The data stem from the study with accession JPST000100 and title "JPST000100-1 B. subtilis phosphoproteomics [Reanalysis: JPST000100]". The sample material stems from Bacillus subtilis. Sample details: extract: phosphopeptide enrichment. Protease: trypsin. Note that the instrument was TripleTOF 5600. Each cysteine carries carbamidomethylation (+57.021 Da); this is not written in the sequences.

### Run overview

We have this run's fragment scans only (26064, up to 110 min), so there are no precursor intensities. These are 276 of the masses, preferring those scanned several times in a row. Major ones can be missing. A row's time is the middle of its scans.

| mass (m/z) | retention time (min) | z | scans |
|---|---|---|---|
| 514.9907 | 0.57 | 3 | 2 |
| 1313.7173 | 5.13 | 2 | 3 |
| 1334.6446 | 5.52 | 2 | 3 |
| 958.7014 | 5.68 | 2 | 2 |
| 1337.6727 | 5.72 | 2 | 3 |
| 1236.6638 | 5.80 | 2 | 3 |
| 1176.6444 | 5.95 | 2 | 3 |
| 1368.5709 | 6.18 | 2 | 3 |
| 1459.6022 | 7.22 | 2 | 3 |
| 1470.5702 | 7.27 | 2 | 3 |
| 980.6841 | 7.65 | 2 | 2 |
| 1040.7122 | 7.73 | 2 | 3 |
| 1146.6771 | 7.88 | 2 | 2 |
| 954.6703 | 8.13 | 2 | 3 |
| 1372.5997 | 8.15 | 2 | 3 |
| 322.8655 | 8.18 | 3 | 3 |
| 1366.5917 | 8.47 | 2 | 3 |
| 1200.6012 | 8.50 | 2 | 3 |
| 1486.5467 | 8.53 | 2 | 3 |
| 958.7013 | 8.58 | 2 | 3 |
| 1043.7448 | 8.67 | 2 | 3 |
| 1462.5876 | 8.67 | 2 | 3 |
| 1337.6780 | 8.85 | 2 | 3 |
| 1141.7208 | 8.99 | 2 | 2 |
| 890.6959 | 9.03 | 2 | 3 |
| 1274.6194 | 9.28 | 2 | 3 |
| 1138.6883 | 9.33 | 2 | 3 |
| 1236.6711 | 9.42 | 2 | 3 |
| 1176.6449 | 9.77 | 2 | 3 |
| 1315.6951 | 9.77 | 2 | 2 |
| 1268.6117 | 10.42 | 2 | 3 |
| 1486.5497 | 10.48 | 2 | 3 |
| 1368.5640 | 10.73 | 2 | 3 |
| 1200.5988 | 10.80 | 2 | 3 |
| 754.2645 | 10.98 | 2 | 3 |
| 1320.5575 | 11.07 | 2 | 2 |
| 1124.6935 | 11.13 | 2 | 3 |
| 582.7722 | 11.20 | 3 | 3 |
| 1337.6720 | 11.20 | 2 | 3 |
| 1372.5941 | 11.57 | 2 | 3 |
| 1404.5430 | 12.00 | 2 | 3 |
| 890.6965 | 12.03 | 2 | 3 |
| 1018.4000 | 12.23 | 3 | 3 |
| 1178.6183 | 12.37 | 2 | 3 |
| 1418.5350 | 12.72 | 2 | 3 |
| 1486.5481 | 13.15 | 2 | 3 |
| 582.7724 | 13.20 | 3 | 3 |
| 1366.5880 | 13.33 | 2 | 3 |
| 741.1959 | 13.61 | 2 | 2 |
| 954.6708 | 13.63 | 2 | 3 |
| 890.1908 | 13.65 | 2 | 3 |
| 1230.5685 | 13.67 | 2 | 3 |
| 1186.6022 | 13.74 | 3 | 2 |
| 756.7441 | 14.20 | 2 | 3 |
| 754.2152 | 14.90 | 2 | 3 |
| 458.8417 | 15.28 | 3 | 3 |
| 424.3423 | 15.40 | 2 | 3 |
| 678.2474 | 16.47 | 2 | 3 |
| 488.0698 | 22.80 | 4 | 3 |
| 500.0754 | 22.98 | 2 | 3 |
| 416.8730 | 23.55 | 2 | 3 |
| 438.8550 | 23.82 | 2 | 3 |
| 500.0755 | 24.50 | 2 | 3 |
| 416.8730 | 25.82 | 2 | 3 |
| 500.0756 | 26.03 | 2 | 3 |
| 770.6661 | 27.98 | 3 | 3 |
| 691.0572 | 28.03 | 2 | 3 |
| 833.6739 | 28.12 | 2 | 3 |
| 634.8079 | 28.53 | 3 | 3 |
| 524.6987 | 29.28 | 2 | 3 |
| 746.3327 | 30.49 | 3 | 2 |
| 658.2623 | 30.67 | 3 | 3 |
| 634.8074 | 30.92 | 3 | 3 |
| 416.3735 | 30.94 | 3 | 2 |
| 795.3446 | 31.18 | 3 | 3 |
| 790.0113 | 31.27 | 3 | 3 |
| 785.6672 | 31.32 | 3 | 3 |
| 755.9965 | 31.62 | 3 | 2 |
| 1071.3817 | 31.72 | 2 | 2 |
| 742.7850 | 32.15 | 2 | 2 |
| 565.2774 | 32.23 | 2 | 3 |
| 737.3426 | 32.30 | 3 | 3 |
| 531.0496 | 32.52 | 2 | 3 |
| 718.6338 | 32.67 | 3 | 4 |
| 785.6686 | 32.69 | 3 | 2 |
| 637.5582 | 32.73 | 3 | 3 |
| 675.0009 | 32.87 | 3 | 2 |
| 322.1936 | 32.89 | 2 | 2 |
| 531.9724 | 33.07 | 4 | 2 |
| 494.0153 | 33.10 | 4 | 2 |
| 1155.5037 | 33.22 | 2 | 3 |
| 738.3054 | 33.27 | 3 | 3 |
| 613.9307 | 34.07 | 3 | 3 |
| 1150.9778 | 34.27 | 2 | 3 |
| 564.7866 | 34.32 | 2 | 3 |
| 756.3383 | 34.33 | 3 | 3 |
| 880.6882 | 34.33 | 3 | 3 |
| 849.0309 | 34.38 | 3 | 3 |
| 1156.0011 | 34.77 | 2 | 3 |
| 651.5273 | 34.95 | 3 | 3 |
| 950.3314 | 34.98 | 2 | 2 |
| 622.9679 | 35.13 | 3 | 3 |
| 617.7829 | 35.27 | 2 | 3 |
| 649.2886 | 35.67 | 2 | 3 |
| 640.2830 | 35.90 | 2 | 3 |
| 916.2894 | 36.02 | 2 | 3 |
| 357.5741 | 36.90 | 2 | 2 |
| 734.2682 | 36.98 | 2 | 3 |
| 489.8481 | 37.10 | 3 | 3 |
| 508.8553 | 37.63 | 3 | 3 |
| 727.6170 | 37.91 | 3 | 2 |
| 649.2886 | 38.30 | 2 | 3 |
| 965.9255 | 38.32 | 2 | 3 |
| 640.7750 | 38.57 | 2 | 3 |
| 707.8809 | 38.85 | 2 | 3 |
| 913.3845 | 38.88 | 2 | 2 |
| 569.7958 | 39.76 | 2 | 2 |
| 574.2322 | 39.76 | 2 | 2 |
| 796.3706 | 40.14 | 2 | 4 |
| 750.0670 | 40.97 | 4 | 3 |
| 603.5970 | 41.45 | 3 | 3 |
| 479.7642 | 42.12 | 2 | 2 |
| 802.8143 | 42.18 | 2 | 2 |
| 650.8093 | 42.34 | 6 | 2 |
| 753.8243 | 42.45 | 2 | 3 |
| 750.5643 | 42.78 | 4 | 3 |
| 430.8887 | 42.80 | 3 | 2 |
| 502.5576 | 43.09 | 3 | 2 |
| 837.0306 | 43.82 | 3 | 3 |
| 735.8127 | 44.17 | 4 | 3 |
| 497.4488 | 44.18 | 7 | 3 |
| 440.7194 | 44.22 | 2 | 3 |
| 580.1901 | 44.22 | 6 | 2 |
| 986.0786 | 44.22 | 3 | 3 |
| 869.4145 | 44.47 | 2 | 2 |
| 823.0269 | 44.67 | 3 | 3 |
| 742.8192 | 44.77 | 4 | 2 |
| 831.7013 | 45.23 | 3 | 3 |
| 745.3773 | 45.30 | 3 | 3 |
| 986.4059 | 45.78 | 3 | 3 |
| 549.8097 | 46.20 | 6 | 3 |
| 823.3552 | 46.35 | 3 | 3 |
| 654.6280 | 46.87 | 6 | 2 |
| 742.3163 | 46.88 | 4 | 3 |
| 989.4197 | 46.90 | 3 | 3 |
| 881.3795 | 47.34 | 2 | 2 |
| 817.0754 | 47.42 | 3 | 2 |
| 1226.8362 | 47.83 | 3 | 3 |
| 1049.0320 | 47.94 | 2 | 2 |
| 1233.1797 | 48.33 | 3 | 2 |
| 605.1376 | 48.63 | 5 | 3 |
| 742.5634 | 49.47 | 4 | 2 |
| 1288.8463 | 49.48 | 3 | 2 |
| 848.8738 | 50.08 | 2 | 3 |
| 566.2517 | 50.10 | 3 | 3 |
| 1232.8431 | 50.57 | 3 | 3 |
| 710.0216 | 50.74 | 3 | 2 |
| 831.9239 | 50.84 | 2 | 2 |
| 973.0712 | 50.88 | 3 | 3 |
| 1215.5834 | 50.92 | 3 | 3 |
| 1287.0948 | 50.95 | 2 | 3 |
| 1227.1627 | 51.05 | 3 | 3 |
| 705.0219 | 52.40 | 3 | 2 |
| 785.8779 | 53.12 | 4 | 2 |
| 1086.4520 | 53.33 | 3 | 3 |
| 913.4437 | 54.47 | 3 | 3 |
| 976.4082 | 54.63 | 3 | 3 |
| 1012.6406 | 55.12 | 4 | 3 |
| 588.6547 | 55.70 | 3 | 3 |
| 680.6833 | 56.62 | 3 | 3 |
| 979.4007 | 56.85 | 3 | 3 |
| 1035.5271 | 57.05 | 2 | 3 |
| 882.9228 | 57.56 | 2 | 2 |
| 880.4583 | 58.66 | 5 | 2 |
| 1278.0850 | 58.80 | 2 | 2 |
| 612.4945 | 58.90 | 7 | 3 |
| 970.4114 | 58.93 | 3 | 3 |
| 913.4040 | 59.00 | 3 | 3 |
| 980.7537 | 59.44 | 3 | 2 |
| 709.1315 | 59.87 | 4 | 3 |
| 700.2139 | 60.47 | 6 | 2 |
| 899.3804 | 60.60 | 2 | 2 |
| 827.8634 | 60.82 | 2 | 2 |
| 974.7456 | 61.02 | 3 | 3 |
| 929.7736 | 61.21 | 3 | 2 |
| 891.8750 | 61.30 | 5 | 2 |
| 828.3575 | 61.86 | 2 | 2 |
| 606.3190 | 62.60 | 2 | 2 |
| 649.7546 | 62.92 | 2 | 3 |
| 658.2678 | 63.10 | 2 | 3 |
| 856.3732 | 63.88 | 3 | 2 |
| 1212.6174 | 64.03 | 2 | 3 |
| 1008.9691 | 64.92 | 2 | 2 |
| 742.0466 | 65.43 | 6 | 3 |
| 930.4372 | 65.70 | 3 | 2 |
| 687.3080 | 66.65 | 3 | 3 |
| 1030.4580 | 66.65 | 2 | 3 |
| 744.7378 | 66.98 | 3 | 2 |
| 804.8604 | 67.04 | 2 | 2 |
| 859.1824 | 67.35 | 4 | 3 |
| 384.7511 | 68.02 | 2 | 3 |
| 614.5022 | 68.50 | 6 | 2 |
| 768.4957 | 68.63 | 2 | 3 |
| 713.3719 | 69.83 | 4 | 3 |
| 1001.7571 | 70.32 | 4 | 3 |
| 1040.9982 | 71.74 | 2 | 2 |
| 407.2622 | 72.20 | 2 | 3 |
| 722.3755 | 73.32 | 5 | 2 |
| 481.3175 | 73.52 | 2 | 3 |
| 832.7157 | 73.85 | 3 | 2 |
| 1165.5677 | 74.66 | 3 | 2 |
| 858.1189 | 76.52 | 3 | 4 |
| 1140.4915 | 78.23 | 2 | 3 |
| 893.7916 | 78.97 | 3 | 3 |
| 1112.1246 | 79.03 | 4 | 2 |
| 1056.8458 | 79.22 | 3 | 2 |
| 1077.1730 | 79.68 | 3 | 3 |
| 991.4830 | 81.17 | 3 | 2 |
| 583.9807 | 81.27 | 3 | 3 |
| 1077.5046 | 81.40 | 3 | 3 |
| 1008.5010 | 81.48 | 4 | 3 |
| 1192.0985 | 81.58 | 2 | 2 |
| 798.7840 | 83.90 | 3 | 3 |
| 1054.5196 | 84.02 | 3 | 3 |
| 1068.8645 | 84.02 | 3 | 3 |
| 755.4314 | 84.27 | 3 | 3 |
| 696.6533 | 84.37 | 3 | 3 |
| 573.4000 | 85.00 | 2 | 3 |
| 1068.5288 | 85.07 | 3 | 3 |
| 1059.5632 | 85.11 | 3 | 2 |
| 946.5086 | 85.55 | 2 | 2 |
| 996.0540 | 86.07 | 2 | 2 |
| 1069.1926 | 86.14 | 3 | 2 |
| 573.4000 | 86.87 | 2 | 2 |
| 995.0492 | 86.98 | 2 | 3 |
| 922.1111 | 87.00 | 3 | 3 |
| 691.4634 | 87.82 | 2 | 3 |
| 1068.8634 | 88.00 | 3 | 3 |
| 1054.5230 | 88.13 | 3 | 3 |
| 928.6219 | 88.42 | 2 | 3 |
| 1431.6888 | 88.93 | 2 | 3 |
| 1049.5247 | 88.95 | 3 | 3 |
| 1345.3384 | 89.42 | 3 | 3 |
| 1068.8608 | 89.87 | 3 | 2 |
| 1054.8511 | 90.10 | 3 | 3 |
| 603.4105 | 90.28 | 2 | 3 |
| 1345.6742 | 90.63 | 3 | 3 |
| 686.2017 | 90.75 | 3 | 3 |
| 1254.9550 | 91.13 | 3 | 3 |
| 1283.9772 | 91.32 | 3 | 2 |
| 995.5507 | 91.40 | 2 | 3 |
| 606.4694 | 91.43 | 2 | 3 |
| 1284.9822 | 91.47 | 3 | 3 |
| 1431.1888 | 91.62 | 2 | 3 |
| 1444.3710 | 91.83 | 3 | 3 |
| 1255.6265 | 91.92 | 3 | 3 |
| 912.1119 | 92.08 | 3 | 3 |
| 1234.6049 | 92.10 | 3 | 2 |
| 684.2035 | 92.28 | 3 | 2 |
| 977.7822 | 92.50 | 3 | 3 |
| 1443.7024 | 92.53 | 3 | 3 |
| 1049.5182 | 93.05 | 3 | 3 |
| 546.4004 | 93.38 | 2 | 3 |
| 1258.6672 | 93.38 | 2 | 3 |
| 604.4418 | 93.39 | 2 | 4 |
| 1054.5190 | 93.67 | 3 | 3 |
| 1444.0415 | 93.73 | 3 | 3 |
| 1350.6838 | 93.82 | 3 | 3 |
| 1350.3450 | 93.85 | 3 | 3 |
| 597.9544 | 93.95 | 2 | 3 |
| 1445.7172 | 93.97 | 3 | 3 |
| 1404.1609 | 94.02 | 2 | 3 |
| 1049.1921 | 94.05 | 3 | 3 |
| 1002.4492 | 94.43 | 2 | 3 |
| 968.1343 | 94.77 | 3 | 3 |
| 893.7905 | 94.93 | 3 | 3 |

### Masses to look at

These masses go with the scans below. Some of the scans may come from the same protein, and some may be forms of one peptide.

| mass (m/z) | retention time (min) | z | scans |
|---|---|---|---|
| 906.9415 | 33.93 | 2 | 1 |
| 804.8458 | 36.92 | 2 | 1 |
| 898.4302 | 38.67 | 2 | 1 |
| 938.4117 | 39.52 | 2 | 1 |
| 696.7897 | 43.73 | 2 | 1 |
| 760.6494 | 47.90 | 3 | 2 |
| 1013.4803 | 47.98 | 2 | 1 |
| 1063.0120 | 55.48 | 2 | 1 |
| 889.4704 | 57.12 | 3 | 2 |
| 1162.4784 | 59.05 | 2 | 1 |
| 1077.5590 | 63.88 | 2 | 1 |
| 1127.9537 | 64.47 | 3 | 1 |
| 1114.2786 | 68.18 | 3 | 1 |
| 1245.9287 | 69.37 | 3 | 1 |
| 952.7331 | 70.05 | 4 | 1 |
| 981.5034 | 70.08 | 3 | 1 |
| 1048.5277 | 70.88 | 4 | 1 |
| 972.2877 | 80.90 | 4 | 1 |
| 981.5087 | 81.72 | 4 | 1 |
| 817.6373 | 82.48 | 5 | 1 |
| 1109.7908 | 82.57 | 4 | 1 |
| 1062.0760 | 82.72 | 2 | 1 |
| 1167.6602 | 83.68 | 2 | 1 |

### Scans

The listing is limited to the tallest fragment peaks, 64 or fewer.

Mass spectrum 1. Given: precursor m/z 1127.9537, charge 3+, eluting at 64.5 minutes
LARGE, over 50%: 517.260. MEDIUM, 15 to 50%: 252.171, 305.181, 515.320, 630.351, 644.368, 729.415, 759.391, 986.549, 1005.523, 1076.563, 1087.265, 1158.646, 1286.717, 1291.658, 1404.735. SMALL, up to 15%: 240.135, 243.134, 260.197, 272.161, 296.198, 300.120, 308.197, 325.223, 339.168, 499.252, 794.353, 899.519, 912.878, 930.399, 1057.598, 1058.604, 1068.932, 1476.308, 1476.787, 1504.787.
Likeliest peptide: [+42.0106]-M[+15.9949]LKPLGDRVVIELVESEEKTASGIVLPDSAK (85%); or M[+15.9949]LK[+42.0106]PLGDRVVIELVESEEKTASGIVLPDSAK (5%)
Too few site-determining ions to place the modification firmly.
Source protein: Co-chaperonin GroES (groES, P28599)
Fragment assignments for the leading candidate: int. IE = 243.134, int. PDS = 300.120, y3 = 305.181, y5-H2O = 499.252, y5 = 517.260, y6 = 630.351, y7 = 729.415, y9 = 899.519, y10 = 986.549, y11 = 1057.598, y11+i = 1058.604, y12 = 1158.646, y13 = 1286.717, y28^2 = 1476.308

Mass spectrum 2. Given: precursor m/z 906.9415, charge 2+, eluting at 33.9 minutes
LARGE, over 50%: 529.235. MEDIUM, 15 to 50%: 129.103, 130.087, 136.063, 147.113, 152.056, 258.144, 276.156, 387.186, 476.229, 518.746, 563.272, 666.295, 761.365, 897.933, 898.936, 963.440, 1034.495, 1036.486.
Likeliest peptide: QREDHIAGEITSAEEK (99%)
Source protein: ATP synthase subunit b (atpF, P37814)
Fragment assignments: y1-H2O = 129.103, y1-NH3 = 130.087, y1 = 147.113, y2-H2O = 258.144, y2 = 276.156, y3-H2O = 387.186, y4 = 476.229, b9^2 = 518.746, b4 = 529.235, y5 = 563.272, b5 = 666.295, b6-H2O = 761.365, precursor-H2O^2 = 897.933, y10 = 1034.495, b9 = 1036.486

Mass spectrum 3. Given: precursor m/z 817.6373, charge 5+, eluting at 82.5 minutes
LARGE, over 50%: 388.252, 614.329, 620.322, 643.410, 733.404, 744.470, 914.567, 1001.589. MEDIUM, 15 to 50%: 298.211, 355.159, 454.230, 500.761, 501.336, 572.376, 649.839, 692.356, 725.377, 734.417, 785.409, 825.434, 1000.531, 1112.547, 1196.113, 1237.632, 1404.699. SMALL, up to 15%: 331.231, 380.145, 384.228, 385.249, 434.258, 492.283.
Likeliest peptide: ALILHADHELNASTFTARVCVATLSDIYSGITAAIGALK (90%)
Source protein: Citrate synthase 2 (citZ, P39120)
Fragment assignments: b3 = 298.211, y3 = 331.231, y4 = 388.252, b9^2 = 500.761, y5 = 501.336, y6 = 572.376, b11^2 = 614.329, y7 = 643.410, b12^2 = 649.839, b7 = 734.417, y8 = 744.470, y10 = 914.567, b9 = 1000.531, y11 = 1001.589, b22^2 = 1196.113, b23-H2O^2 = 1237.632

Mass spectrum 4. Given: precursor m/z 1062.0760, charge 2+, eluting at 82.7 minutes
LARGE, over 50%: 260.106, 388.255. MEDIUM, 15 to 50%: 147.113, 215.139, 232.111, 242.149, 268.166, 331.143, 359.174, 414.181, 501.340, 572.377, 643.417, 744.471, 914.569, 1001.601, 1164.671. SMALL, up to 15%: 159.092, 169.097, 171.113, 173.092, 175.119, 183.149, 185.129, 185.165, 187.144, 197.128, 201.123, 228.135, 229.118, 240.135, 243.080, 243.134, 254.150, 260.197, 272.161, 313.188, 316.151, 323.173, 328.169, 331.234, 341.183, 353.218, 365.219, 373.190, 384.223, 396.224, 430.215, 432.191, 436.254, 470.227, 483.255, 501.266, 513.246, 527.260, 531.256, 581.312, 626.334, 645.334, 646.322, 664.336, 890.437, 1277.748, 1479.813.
Against scan 3, this peptide measures about 1961.01 Da lighter. The peaks in common include that scan's y3, y4, y5, y6, y7, y10 and y11.
Likeliest peptide: VCVATLSDIYSGITAAIGALK (99%)
Source protein: Citrate synthase 2 (citZ, P39120)
Fragment assignments: y1 = 147.113, int. VA = 171.113, int. AT = 173.092, int. AI = 185.129, int. TL-CO = 187.144, int. TL-H2O = 197.128, int. LS = 201.123, int. TL = 215.139, int. DI = 229.118, a2 = 232.111, int. AIG = 242.149, int. VAT-H2O = 254.150, b2 = 260.106, y2 = 260.197, int. VAT = 272.161, int. AAIG = 313.188, int. LSD = 316.151, int. CVA = 331.143, y3 = 331.234, b3 = 359.174, y4 = 388.255, b4 = 430.215, int. CVAT = 432.191, y5 = 501.340, b5-H2O = 513.246, b5 = 531.256, y6 = 572.377, b6-H2O = 626.334, y7 = 643.417, y10 = 914.569, y11 = 1001.601, y12 = 1164.671, y13 = 1277.748, y15 = 1479.813

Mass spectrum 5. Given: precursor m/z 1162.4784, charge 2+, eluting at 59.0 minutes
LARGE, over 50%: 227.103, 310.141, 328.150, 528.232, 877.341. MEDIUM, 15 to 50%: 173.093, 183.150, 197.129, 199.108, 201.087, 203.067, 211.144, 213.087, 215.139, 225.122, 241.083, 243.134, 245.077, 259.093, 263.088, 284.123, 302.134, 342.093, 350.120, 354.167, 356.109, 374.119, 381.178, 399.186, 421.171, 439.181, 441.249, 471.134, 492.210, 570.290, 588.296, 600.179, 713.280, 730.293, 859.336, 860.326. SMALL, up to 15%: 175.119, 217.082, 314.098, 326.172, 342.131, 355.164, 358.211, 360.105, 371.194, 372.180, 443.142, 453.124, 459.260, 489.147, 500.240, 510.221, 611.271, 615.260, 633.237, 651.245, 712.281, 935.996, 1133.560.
Likeliest peptide: ELEEDDEPLFTEPETAESDE (90%)
Source protein: Transcription termination/antitermination protein NusA (nusA, P32727)
Fragment assignments: a2 = 215.139, b2-H2O = 225.122, b2 = 243.134, y2-H2O = 245.077, y2 = 263.088, int. ETA-H2O = 284.123, int. ETA = 302.134, int. TEP-H2O = 310.141, int. TEP = 328.150, int. EDD-H2O = 342.093, int. DEP = 342.131, y3 = 350.120, b3-H2O = 354.167, int. EED-H2O = 356.109, int. PLF = 358.211, int. EDD = 360.105, b3 = 372.180, int. EED = 374.119, int. PETA = 399.186, int. PLFT = 459.260, int. EEDD = 489.147, int. PETAE = 528.232, int. PETAES = 615.260, y6-H2O = 633.237, y6 = 651.245, y8-H2O = 859.336, b7 = 860.326, y8 = 877.341

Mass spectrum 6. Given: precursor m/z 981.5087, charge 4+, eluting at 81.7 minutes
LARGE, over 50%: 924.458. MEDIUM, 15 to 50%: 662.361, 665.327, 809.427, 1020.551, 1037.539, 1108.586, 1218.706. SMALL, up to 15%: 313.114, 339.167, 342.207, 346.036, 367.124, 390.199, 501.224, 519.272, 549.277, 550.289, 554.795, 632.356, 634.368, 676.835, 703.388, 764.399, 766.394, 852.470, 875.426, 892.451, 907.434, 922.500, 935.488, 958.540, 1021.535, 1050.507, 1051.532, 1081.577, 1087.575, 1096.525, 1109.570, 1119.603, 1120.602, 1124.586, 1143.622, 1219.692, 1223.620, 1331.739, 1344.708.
Likeliest peptide: RYASALFDIANESAQLNQVEEELIVVKQVFQNEK (90%)
Source protein: ATP synthase subunit delta (atpH, P37811)
Fragment assignments: y3 = 390.199, y4-NH3 = 501.224, b9^2 = 519.272, b5 = 549.277, b10^2 = 554.795, a6 = 634.368, b6 = 662.361, y5 = 665.327, y6 = 764.399, b7 = 809.427, y7-NH3 = 875.426, y7 = 892.451, b8-NH3 = 907.434, b8 = 924.458, y8 = 1020.551, y17-NH3^2 = 1021.535, b9 = 1037.539, b10 = 1108.586, y9 = 1119.603, y9+i = 1120.602, y19^2 = 1143.622

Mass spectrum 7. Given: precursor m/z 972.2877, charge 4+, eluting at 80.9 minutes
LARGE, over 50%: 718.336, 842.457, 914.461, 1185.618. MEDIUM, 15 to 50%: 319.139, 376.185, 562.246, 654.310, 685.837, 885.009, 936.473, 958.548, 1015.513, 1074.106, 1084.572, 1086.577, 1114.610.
Likeliest peptide: TNVPEHPKRVVVLELGFIDTLLDLGITPVGVADDNK picked at isotope +2 (60%)
Source protein: Putative ABC transporter substrate-binding lipoprotein YhfQ (yhfQ, C0SP94), if the peptide is right
Fragment assignments: y3 = 376.185, y5 = 562.246, y7 = 718.336, b16^2 = 885.009, y9 = 914.461, b17^2 = 958.548, y10 = 1015.513, b20-NH3^2 = 1114.610, y12 = 1185.618

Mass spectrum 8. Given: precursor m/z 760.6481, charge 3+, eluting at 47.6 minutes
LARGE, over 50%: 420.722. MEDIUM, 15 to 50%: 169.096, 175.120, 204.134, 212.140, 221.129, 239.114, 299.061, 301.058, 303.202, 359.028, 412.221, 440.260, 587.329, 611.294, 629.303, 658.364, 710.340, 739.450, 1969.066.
Likeliest peptide: HTFSGVAS[+79.9663]VES[+79.9663]SSGEAFHVGK (15%); or HTFSGVAS[+79.9663]VESSS[+79.9663]GEAFHVGK (15%); or HTFSGVASVES[+79.9663]SS[+79.9663]GEAFHVGK (15%); or HTFSGVASVES[+79.9663]S[+79.9663]SGEAFHVGK (15%)
Too few site-determining ions to place the modification firmly.
Source protein: Alpha-2-HS-glycoprotein (AHSG, P12763, Bos taurus), a common contaminant, if the peptide is right
Fragment assignments for the leading candidate: y2 = 204.134, b2 = 239.114, y3 = 303.202, y4 = 440.260, y5 = 587.329, b6-H2O = 611.294, b6 = 629.303, y6 = 658.364

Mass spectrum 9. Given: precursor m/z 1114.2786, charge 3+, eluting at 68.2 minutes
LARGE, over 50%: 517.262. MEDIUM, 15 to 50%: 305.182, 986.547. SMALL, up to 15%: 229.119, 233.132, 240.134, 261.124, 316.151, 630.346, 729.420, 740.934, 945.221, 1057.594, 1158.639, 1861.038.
Likeliest peptide: M[+15.9949]LKPLGDRVVIELVESEEKTASGIVLPDSAK picked at isotope +1 (90%)
Source protein: Co-chaperonin GroES (groES, P28599)
Fragment assignments: int. VE = 229.119, a2 = 233.132, b2 = 261.124, y3 = 305.182, int. VES = 316.151, y5 = 517.262, y6 = 630.346, y7 = 729.420, b13^2 = 740.934, y10 = 986.547, y11 = 1057.594, y12 = 1158.639, b17-CH4SO = 1861.038

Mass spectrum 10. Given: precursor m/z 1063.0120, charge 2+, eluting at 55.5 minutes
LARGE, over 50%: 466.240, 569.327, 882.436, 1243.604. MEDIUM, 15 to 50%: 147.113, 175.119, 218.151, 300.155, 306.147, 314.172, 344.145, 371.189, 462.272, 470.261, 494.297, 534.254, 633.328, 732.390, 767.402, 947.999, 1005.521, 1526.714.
Likeliest peptide: DDLVRPADLYLEGSDQYR (90%)
Source protein: Isoleucine--tRNA ligase (ileS, Q45477)
Fragment assignments: y1 = 175.119, int. ADL = 300.155, b3 = 344.145, y3 = 466.240, b7 = 767.402, b8 = 882.436, y16^2 = 947.999, y10 = 1243.604, y13 = 1526.714

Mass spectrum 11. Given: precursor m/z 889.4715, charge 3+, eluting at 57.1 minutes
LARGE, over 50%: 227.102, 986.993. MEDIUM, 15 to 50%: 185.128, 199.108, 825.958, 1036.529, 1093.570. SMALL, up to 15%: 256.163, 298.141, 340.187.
Likeliest peptide: ALAPEIVGEEHYAVAREVQSTLQR (60%)
Source protein: ATP synthase subunit beta (atpD, P37809), if the peptide is right
Fragment assignments: b2 = 185.128, int. PE-CO = 199.108, int. PE = 227.102, b3 = 256.163, int. APE = 298.141, int. PEI = 340.187, y17^2 = 986.993, y18^2 = 1036.529

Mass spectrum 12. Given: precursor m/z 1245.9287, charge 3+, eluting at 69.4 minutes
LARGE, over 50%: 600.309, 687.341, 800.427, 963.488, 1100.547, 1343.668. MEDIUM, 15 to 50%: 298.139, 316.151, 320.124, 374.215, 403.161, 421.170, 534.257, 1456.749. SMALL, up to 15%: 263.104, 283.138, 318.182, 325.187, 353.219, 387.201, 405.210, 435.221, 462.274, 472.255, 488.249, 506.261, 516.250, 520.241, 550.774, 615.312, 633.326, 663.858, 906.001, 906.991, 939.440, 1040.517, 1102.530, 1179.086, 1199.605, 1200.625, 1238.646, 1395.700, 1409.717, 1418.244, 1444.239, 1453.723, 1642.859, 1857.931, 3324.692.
Likeliest peptide: VTDFGIAT[+79.9663]ALSSTTIT[+79.9663]HTNSVLGSVHYLSPEQAR picked at isotope +2 (10%); or VTDFGIAT[+79.9663]ALS[+79.9663]STTITHTNSVLGSVHYLSPEQAR picked at isotope +2 (10%); or VTDFGIAT[+79.9663]ALSSTT[+79.9663]ITHTNSVLGSVHYLSPEQAR picked at isotope +2 (10%); or VTDFGIAT[+79.9663]ALSST[+79.9663]TITHTNSVLGSVHYLSPEQAR picked at isotope +2 (5%)
Too few site-determining ions to place the modification firmly.
Source protein: Serine/threonine-protein kinase PrkC (prkC, O34507), if the peptide is right
Fragment assignments for the leading candidate: int. DF = 263.104, b3-H2O = 298.139, b3 = 316.151, int. FGI = 318.182, int. DFG = 320.124, y3 = 374.215, int. TDFG = 421.170, b5 = 520.241, y9^2 = 550.774, y5 = 600.309, b6-H2O = 615.312, b6 = 633.326, y6 = 687.341, y7 = 800.427, y8 = 963.488, y9 = 1100.547, y10 = 1199.605, y12 = 1343.668, y13 = 1456.749, y15 = 1642.859, y17 = 1857.931

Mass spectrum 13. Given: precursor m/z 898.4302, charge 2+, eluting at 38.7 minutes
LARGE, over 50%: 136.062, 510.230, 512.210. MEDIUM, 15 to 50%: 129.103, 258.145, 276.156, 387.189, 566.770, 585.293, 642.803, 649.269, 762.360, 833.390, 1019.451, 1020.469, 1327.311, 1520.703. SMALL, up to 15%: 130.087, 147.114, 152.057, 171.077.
Against scan 2, this peptide measures about 17.02 Da lighter. The peaks in common include that scan's y1 and y2. Shifted by that mass, divided by the ion's charge: that scan's b4 to 512.210, b5 to 649.269, b9 to 1019.451, b9^2 to 510.230.
Likeliest peptide: [-17.0265]-QREDHIAGEITSAEEK (99%)
Source protein: ATP synthase subunit b (atpF, P37814)
Fragment assignments: y1-H2O = 129.103, y1-NH3 = 130.087, y1 = 147.114, y2-H2O = 258.145, y2 = 276.156, y3-H2O = 387.189, b9^2 = 510.230, b4 = 512.210, b10^2 = 566.770, b5 = 649.269, b6 = 762.360, b7 = 833.390, b9 = 1019.451, b14 = 1520.703

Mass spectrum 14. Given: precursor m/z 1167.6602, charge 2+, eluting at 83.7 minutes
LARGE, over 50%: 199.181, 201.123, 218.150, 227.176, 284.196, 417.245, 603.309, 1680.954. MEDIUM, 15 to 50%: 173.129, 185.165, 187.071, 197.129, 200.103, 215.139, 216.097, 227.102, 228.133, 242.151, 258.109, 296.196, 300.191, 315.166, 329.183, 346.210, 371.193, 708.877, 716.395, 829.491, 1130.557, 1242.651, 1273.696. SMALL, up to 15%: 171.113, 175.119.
Likeliest peptide: not identified

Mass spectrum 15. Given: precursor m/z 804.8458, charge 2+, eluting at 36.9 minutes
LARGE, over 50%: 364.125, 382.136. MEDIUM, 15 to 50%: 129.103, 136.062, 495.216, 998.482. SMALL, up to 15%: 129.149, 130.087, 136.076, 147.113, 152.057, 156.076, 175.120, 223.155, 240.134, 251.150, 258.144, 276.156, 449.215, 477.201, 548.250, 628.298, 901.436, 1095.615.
Likeliest peptide: EDHIAGEITS[+79.9663]AEEK (55%); or EDHIAGEIT[+79.9663]SAEEK (35%)
Too few site-determining ions to place the modification firmly.
Source protein: ATP synthase subunit b (atpF, P37814)
Fragment assignments for the leading candidate: y1-H2O = 129.103, y1-NH3 = 130.087, y1 = 147.113, int. HI-CO = 223.155, int. HI = 251.150, y2-H2O = 258.144, y2 = 276.156, b3-H2O = 364.125, b3 = 382.136, b4-H2O = 477.201, b4 = 495.216, b5-H2O = 548.250

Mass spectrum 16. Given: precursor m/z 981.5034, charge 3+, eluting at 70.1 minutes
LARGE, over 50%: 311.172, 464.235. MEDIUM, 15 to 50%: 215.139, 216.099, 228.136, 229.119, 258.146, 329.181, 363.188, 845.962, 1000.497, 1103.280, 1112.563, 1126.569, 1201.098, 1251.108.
Likeliest peptide: LTNLTGESKWYEMSIRIEDIVTSEK (60%)
Source protein: Citrate synthase 2 (citZ, P39120), if the peptide is right
Fragment assignments: b2 = 215.139, int. TN = 216.099, int. NL = 228.136, int. DI = 229.119, y2-H2O = 258.146, b3-H2O = 311.172, b3 = 329.181, y3 = 363.188, y4 = 464.235, b10-H2O = 1112.563, y21^2 = 1251.108

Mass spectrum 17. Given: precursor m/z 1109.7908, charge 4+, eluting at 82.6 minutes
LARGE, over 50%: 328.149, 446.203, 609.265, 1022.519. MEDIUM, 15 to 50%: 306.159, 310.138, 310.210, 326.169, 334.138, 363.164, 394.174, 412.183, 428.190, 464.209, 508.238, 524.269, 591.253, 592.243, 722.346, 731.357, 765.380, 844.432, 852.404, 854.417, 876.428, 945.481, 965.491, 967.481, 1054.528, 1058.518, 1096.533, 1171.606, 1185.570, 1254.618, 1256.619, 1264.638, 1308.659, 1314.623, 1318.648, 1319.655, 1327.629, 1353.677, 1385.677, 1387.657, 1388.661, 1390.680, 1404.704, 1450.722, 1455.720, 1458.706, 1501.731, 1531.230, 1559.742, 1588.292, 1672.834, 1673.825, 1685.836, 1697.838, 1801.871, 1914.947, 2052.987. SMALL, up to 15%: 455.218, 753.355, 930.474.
Likeliest peptide: SQFTYIPETPVLYEELTLMEHLELTAMAYGLSKETMEK (90%)
Source protein: ABC-type transporter ATP-binding protein EcsA (ecsA, P55339)
Fragment assignments: y5-H2O^2 = 310.138, int. PVL = 310.210, int. PET = 328.149, b3 = 363.164, int. FTY-H2O = 394.174, int. FTY = 412.183, b4-H2O = 446.203, b4 = 464.209, y4 = 508.238, int. PETPV = 524.269, b5-H2O = 609.265, b6-H2O = 722.346, int. PVLYEE = 731.357, y6 = 765.380, y7 = 852.404, y8 = 965.491, y9 = 1022.519, y27^3 = 1058.518, y10 = 1185.570, y22-H2O^2 = 1254.618, y11 = 1256.619, y12 = 1387.657, y12+i = 1388.661, y13 = 1458.706, y14 = 1559.742, y15 = 1672.834, y15+i = 1673.825, y16 = 1801.871, y17 = 1914.947

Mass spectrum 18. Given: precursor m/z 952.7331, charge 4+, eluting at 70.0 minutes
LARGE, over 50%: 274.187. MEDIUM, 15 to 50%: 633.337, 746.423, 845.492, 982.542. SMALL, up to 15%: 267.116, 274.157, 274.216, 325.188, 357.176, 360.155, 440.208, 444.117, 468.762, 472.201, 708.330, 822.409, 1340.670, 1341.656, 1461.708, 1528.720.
Likeliest peptide: KQPVQYFWWSRYDLQTEVLNEDHVLPFDVR (60%)
Source protein: Putative adenine deaminase YerA (yerA, O34909), if the peptide is right
Fragment assignments: y2 = 274.187, int. QPV = 325.188, int. DLQ = 357.176, int. PFD = 360.155, y5 = 633.337, y6 = 746.423, y7 = 845.492, y8 = 982.542, y11 = 1340.670

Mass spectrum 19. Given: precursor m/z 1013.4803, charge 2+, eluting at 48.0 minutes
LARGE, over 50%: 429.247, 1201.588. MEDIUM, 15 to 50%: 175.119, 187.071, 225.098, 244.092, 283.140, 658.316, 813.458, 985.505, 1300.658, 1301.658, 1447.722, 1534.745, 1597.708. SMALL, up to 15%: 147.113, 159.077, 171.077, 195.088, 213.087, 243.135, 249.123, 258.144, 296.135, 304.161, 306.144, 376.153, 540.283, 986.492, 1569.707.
Likeliest peptide: GEGFTSFVSEGDRVEPGQK (99%)
Source protein: PTS system glucose-specific EIICBA component (ptsG, P20166)
Fragment assignments: y1 = 147.113, a2 = 159.077, b2 = 187.071, b3 = 244.092, int. FT = 249.123, y2-NH3 = 258.144, int. PGQ = 283.140, int. GFT = 306.144, y4 = 429.247, y5-H2O = 540.283, y7 = 813.458, y9 = 985.505, y11 = 1201.588, y12 = 1300.658, y12+i = 1301.658, y13 = 1447.722, y14 = 1534.745, a15 = 1569.707, b15 = 1597.708

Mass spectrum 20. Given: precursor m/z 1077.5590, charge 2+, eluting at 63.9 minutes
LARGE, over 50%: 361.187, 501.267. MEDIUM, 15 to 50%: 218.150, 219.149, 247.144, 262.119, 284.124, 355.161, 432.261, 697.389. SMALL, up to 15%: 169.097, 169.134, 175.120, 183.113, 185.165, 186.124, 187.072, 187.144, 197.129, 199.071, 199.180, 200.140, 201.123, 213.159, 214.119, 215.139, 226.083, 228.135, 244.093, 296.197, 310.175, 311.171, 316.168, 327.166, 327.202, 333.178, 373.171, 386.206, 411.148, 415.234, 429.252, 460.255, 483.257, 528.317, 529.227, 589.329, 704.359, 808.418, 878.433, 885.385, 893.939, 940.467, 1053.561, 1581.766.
Likeliest peptide: VFNVLGENIDLNEPVPADAK (99%)
Source protein: ATP synthase subunit beta (atpD, P37809)
Fragment assignments: int. PA = 169.097, int. PV-CO = 169.134, int. VL-CO = 185.165, int. NV-CO = 186.124, int. GE = 187.072, int. PV = 197.129, y2-H2O = 200.140, y2-NH3 = 201.123, int. VL = 213.159, int. NV = 214.119, y2 = 218.150, a2 = 219.149, int. EN-H2O = 226.083, int. NI = 228.135, int. EN = 244.093, b2 = 247.144, int. FN = 262.119, int. PAD = 284.124, int. NVL = 327.202, y3 = 333.178, int. PADA = 355.161, b3 = 361.187, y4-H2O = 386.206, a4 = 432.261, b4 = 460.255, y5-H2O = 483.257, y5 = 501.267, y7 = 697.389, y8-H2O = 808.418, y9 = 940.467, y10 = 1053.561, y15 = 1581.766

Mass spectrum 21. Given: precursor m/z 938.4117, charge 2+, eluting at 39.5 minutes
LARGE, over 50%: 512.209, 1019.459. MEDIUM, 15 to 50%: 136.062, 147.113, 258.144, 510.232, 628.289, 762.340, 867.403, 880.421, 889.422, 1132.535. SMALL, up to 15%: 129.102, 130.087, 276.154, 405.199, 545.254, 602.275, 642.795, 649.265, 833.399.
Against scan 13, the neutral mass is about 79.96 Da heavier. Shared peaks include scan 13's b4, b5, b7, b9, b9^2, y1 and y2.
Likeliest peptide: [-17.0265]-QREDHIAGEITS[+79.9663]AEEK (65%); or [-17.0265]-QREDHIAGEIT[+79.9663]SAEEK (30%)
Too few site-determining ions to place the modification firmly.
Source protein: ATP synthase subunit b (atpF, P37814)
Fragment assignments for the leading candidate: y1-H2O = 129.102, y1-NH3 = 130.087, y1 = 147.113, y2-H2O = 258.144, y2 = 276.154, y3 = 405.199, b9^2 = 510.232, b4 = 512.209, y5-H3PO4 = 545.254, b5 = 649.265, b6 = 762.340, b7 = 833.399, precursor-H3PO4^2 = 889.422, b9 = 1019.459, b10 = 1132.535

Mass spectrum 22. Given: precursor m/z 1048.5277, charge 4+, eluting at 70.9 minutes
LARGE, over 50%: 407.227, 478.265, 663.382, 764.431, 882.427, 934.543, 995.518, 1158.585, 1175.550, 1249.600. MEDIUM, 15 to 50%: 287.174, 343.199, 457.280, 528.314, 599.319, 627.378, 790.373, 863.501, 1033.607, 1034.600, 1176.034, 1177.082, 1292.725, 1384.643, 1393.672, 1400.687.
Likeliest peptide: DDLVRPADLYLEGSDQYRGWFNSSLSTAVAVTGKAPYK picked at isotope +1 (80%); or DDLVRPADLYLEGSDQYRGWFN[+0.9840]SSLSTAVAVTGKAPYK (5%)
Deamidation and a 13C precursor both add about 1 Da.
Source protein: Isoleucine--tRNA ligase (ileS, Q45477)
Fragment assignments for the leading candidate: int. TGK = 287.174, int. TAVA = 343.199, y3 = 407.227, y4 = 478.265, b5 = 599.319, y6 = 663.382, y7 = 764.431, y8 = 863.501, b8 = 882.427, y9 = 934.543, b9 = 995.518, y10 = 1033.607, b10 = 1158.585, b20^2 = 1175.550, y13 = 1292.725, b24-NH3^2 = 1384.643, b12 = 1400.687

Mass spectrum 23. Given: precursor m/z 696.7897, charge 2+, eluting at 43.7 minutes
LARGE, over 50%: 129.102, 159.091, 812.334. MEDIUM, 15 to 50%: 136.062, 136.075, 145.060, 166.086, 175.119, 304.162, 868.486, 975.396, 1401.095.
Likeliest peptide: SGSWYSYEEER (99%)
Source protein: Protein RecA (recA, P16971)
Fragment assignments: Imm-Y = 136.075, b2 = 145.060, Imm-W = 159.091, y1 = 175.119, y2 = 304.162, y6 = 812.334, y7 = 975.396

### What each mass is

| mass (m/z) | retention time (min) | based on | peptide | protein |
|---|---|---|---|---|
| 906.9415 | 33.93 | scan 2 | QREDHIAGEITSAEEK | atpF |
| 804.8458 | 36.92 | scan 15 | EDHIAGEITS[+79.9663]AEEK (site uncertain) | atpF |
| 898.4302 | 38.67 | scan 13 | [-17.0265]-QREDHIAGEITSAEEK | atpF |
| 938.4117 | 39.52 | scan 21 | [-17.0265]-QREDHIAGEITS[+79.9663]AEEK (site uncertain) | atpF |
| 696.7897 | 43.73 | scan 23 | SGSWYSYEEER | recA |
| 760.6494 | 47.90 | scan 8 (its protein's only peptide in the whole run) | HTFSGVAS[+79.9663]VES[+79.9663]SSGEAFHVGK (only a guess) | AHSG of Bos taurus, a contaminant, if the peptide is right (rests on one peptide) |
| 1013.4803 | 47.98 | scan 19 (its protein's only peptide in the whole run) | GEGFTSFVSEGDRVEPGQK | ptsG (rests on one peptide) |
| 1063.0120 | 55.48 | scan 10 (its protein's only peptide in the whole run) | DDLVRPADLYLEGSDQYR | ileS (rests on one peptide) |
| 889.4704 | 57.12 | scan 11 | ALAPEIVGEEHYAVAREVQSTLQR (uncertain) | atpD, if the peptide is right |
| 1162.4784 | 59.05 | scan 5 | ELEEDDEPLFTEPETAESDE | nusA |
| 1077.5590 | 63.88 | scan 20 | VFNVLGENIDLNEPVPADAK | atpD |
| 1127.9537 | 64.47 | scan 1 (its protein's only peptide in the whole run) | [+42.0106]-M[+15.9949]LKPLGDRVVIELVESEEKTASGIVLPDSAK (site uncertain) | groES (rests on one peptide) |
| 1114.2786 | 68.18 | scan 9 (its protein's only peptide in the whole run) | M[+15.9949]LKPLGDRVVIELVESEEKTASGIVLPDSAK picked at isotope +1 | groES (rests on one peptide) |
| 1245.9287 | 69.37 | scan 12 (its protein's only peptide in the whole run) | VTDFGIAT[+79.9663]ALSSTTIT[+79.9663]HTNSVLGSVHYLSPEQAR picked at isotope +2 (only a guess) | prkC, if the peptide is right (rests on one peptide) |
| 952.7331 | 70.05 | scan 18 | KQPVQYFWWSRYDLQTEVLNEDHVLPFDVR (uncertain) | yerA, if the peptide is right |
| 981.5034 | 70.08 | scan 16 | LTNLTGESKWYEMSIRIEDIVTSEK (uncertain) | citZ, if the peptide is right |
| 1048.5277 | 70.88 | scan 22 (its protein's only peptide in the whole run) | DDLVRPADLYLEGSDQYRGWFNSSLSTAVAVTGKAPYK picked at isotope +1 (uncertain) | ileS (rests on one peptide) |
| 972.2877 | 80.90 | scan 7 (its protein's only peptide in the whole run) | TNVPEHPKRVVVLELGFIDTLLDLGITPVGVADDNK picked at isotope +2 (uncertain) | yhfQ, if the peptide is right (rests on one peptide) |
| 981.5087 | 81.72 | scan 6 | RYASALFDIANESAQLNQVEEELIVVKQVFQNEK | atpH |
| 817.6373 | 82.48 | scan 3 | ALILHADHELNASTFTARVCVATLSDIYSGITAAIGALK | citZ |
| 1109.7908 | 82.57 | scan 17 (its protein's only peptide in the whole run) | SQFTYIPETPVLYEELTLMEHLELTAMAYGLSKETMEK | ecsA (rests on one peptide) |
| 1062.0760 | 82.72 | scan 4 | VCVATLSDIYSGITAAIGALK | citZ |
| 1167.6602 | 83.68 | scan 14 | unknown | - |

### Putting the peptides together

- Scans 2, 13, 15 and 21: 2 peptides of ATP synthase subunit b (atpF, P37814). These scans cover residues 45-60 of its 170 residues.
- Scans 3 and 4: 2 peptides of Citrate synthase 2 (citZ, P39120). These scans cover residues 176-214 of its 372 residues. Scan 16 may belong here too.
- Scans 10 and 22: 2 peptides of Isoleucine--tRNA ligase (ileS, Q45477). These scans cover residues 542-579 of its 921 residues.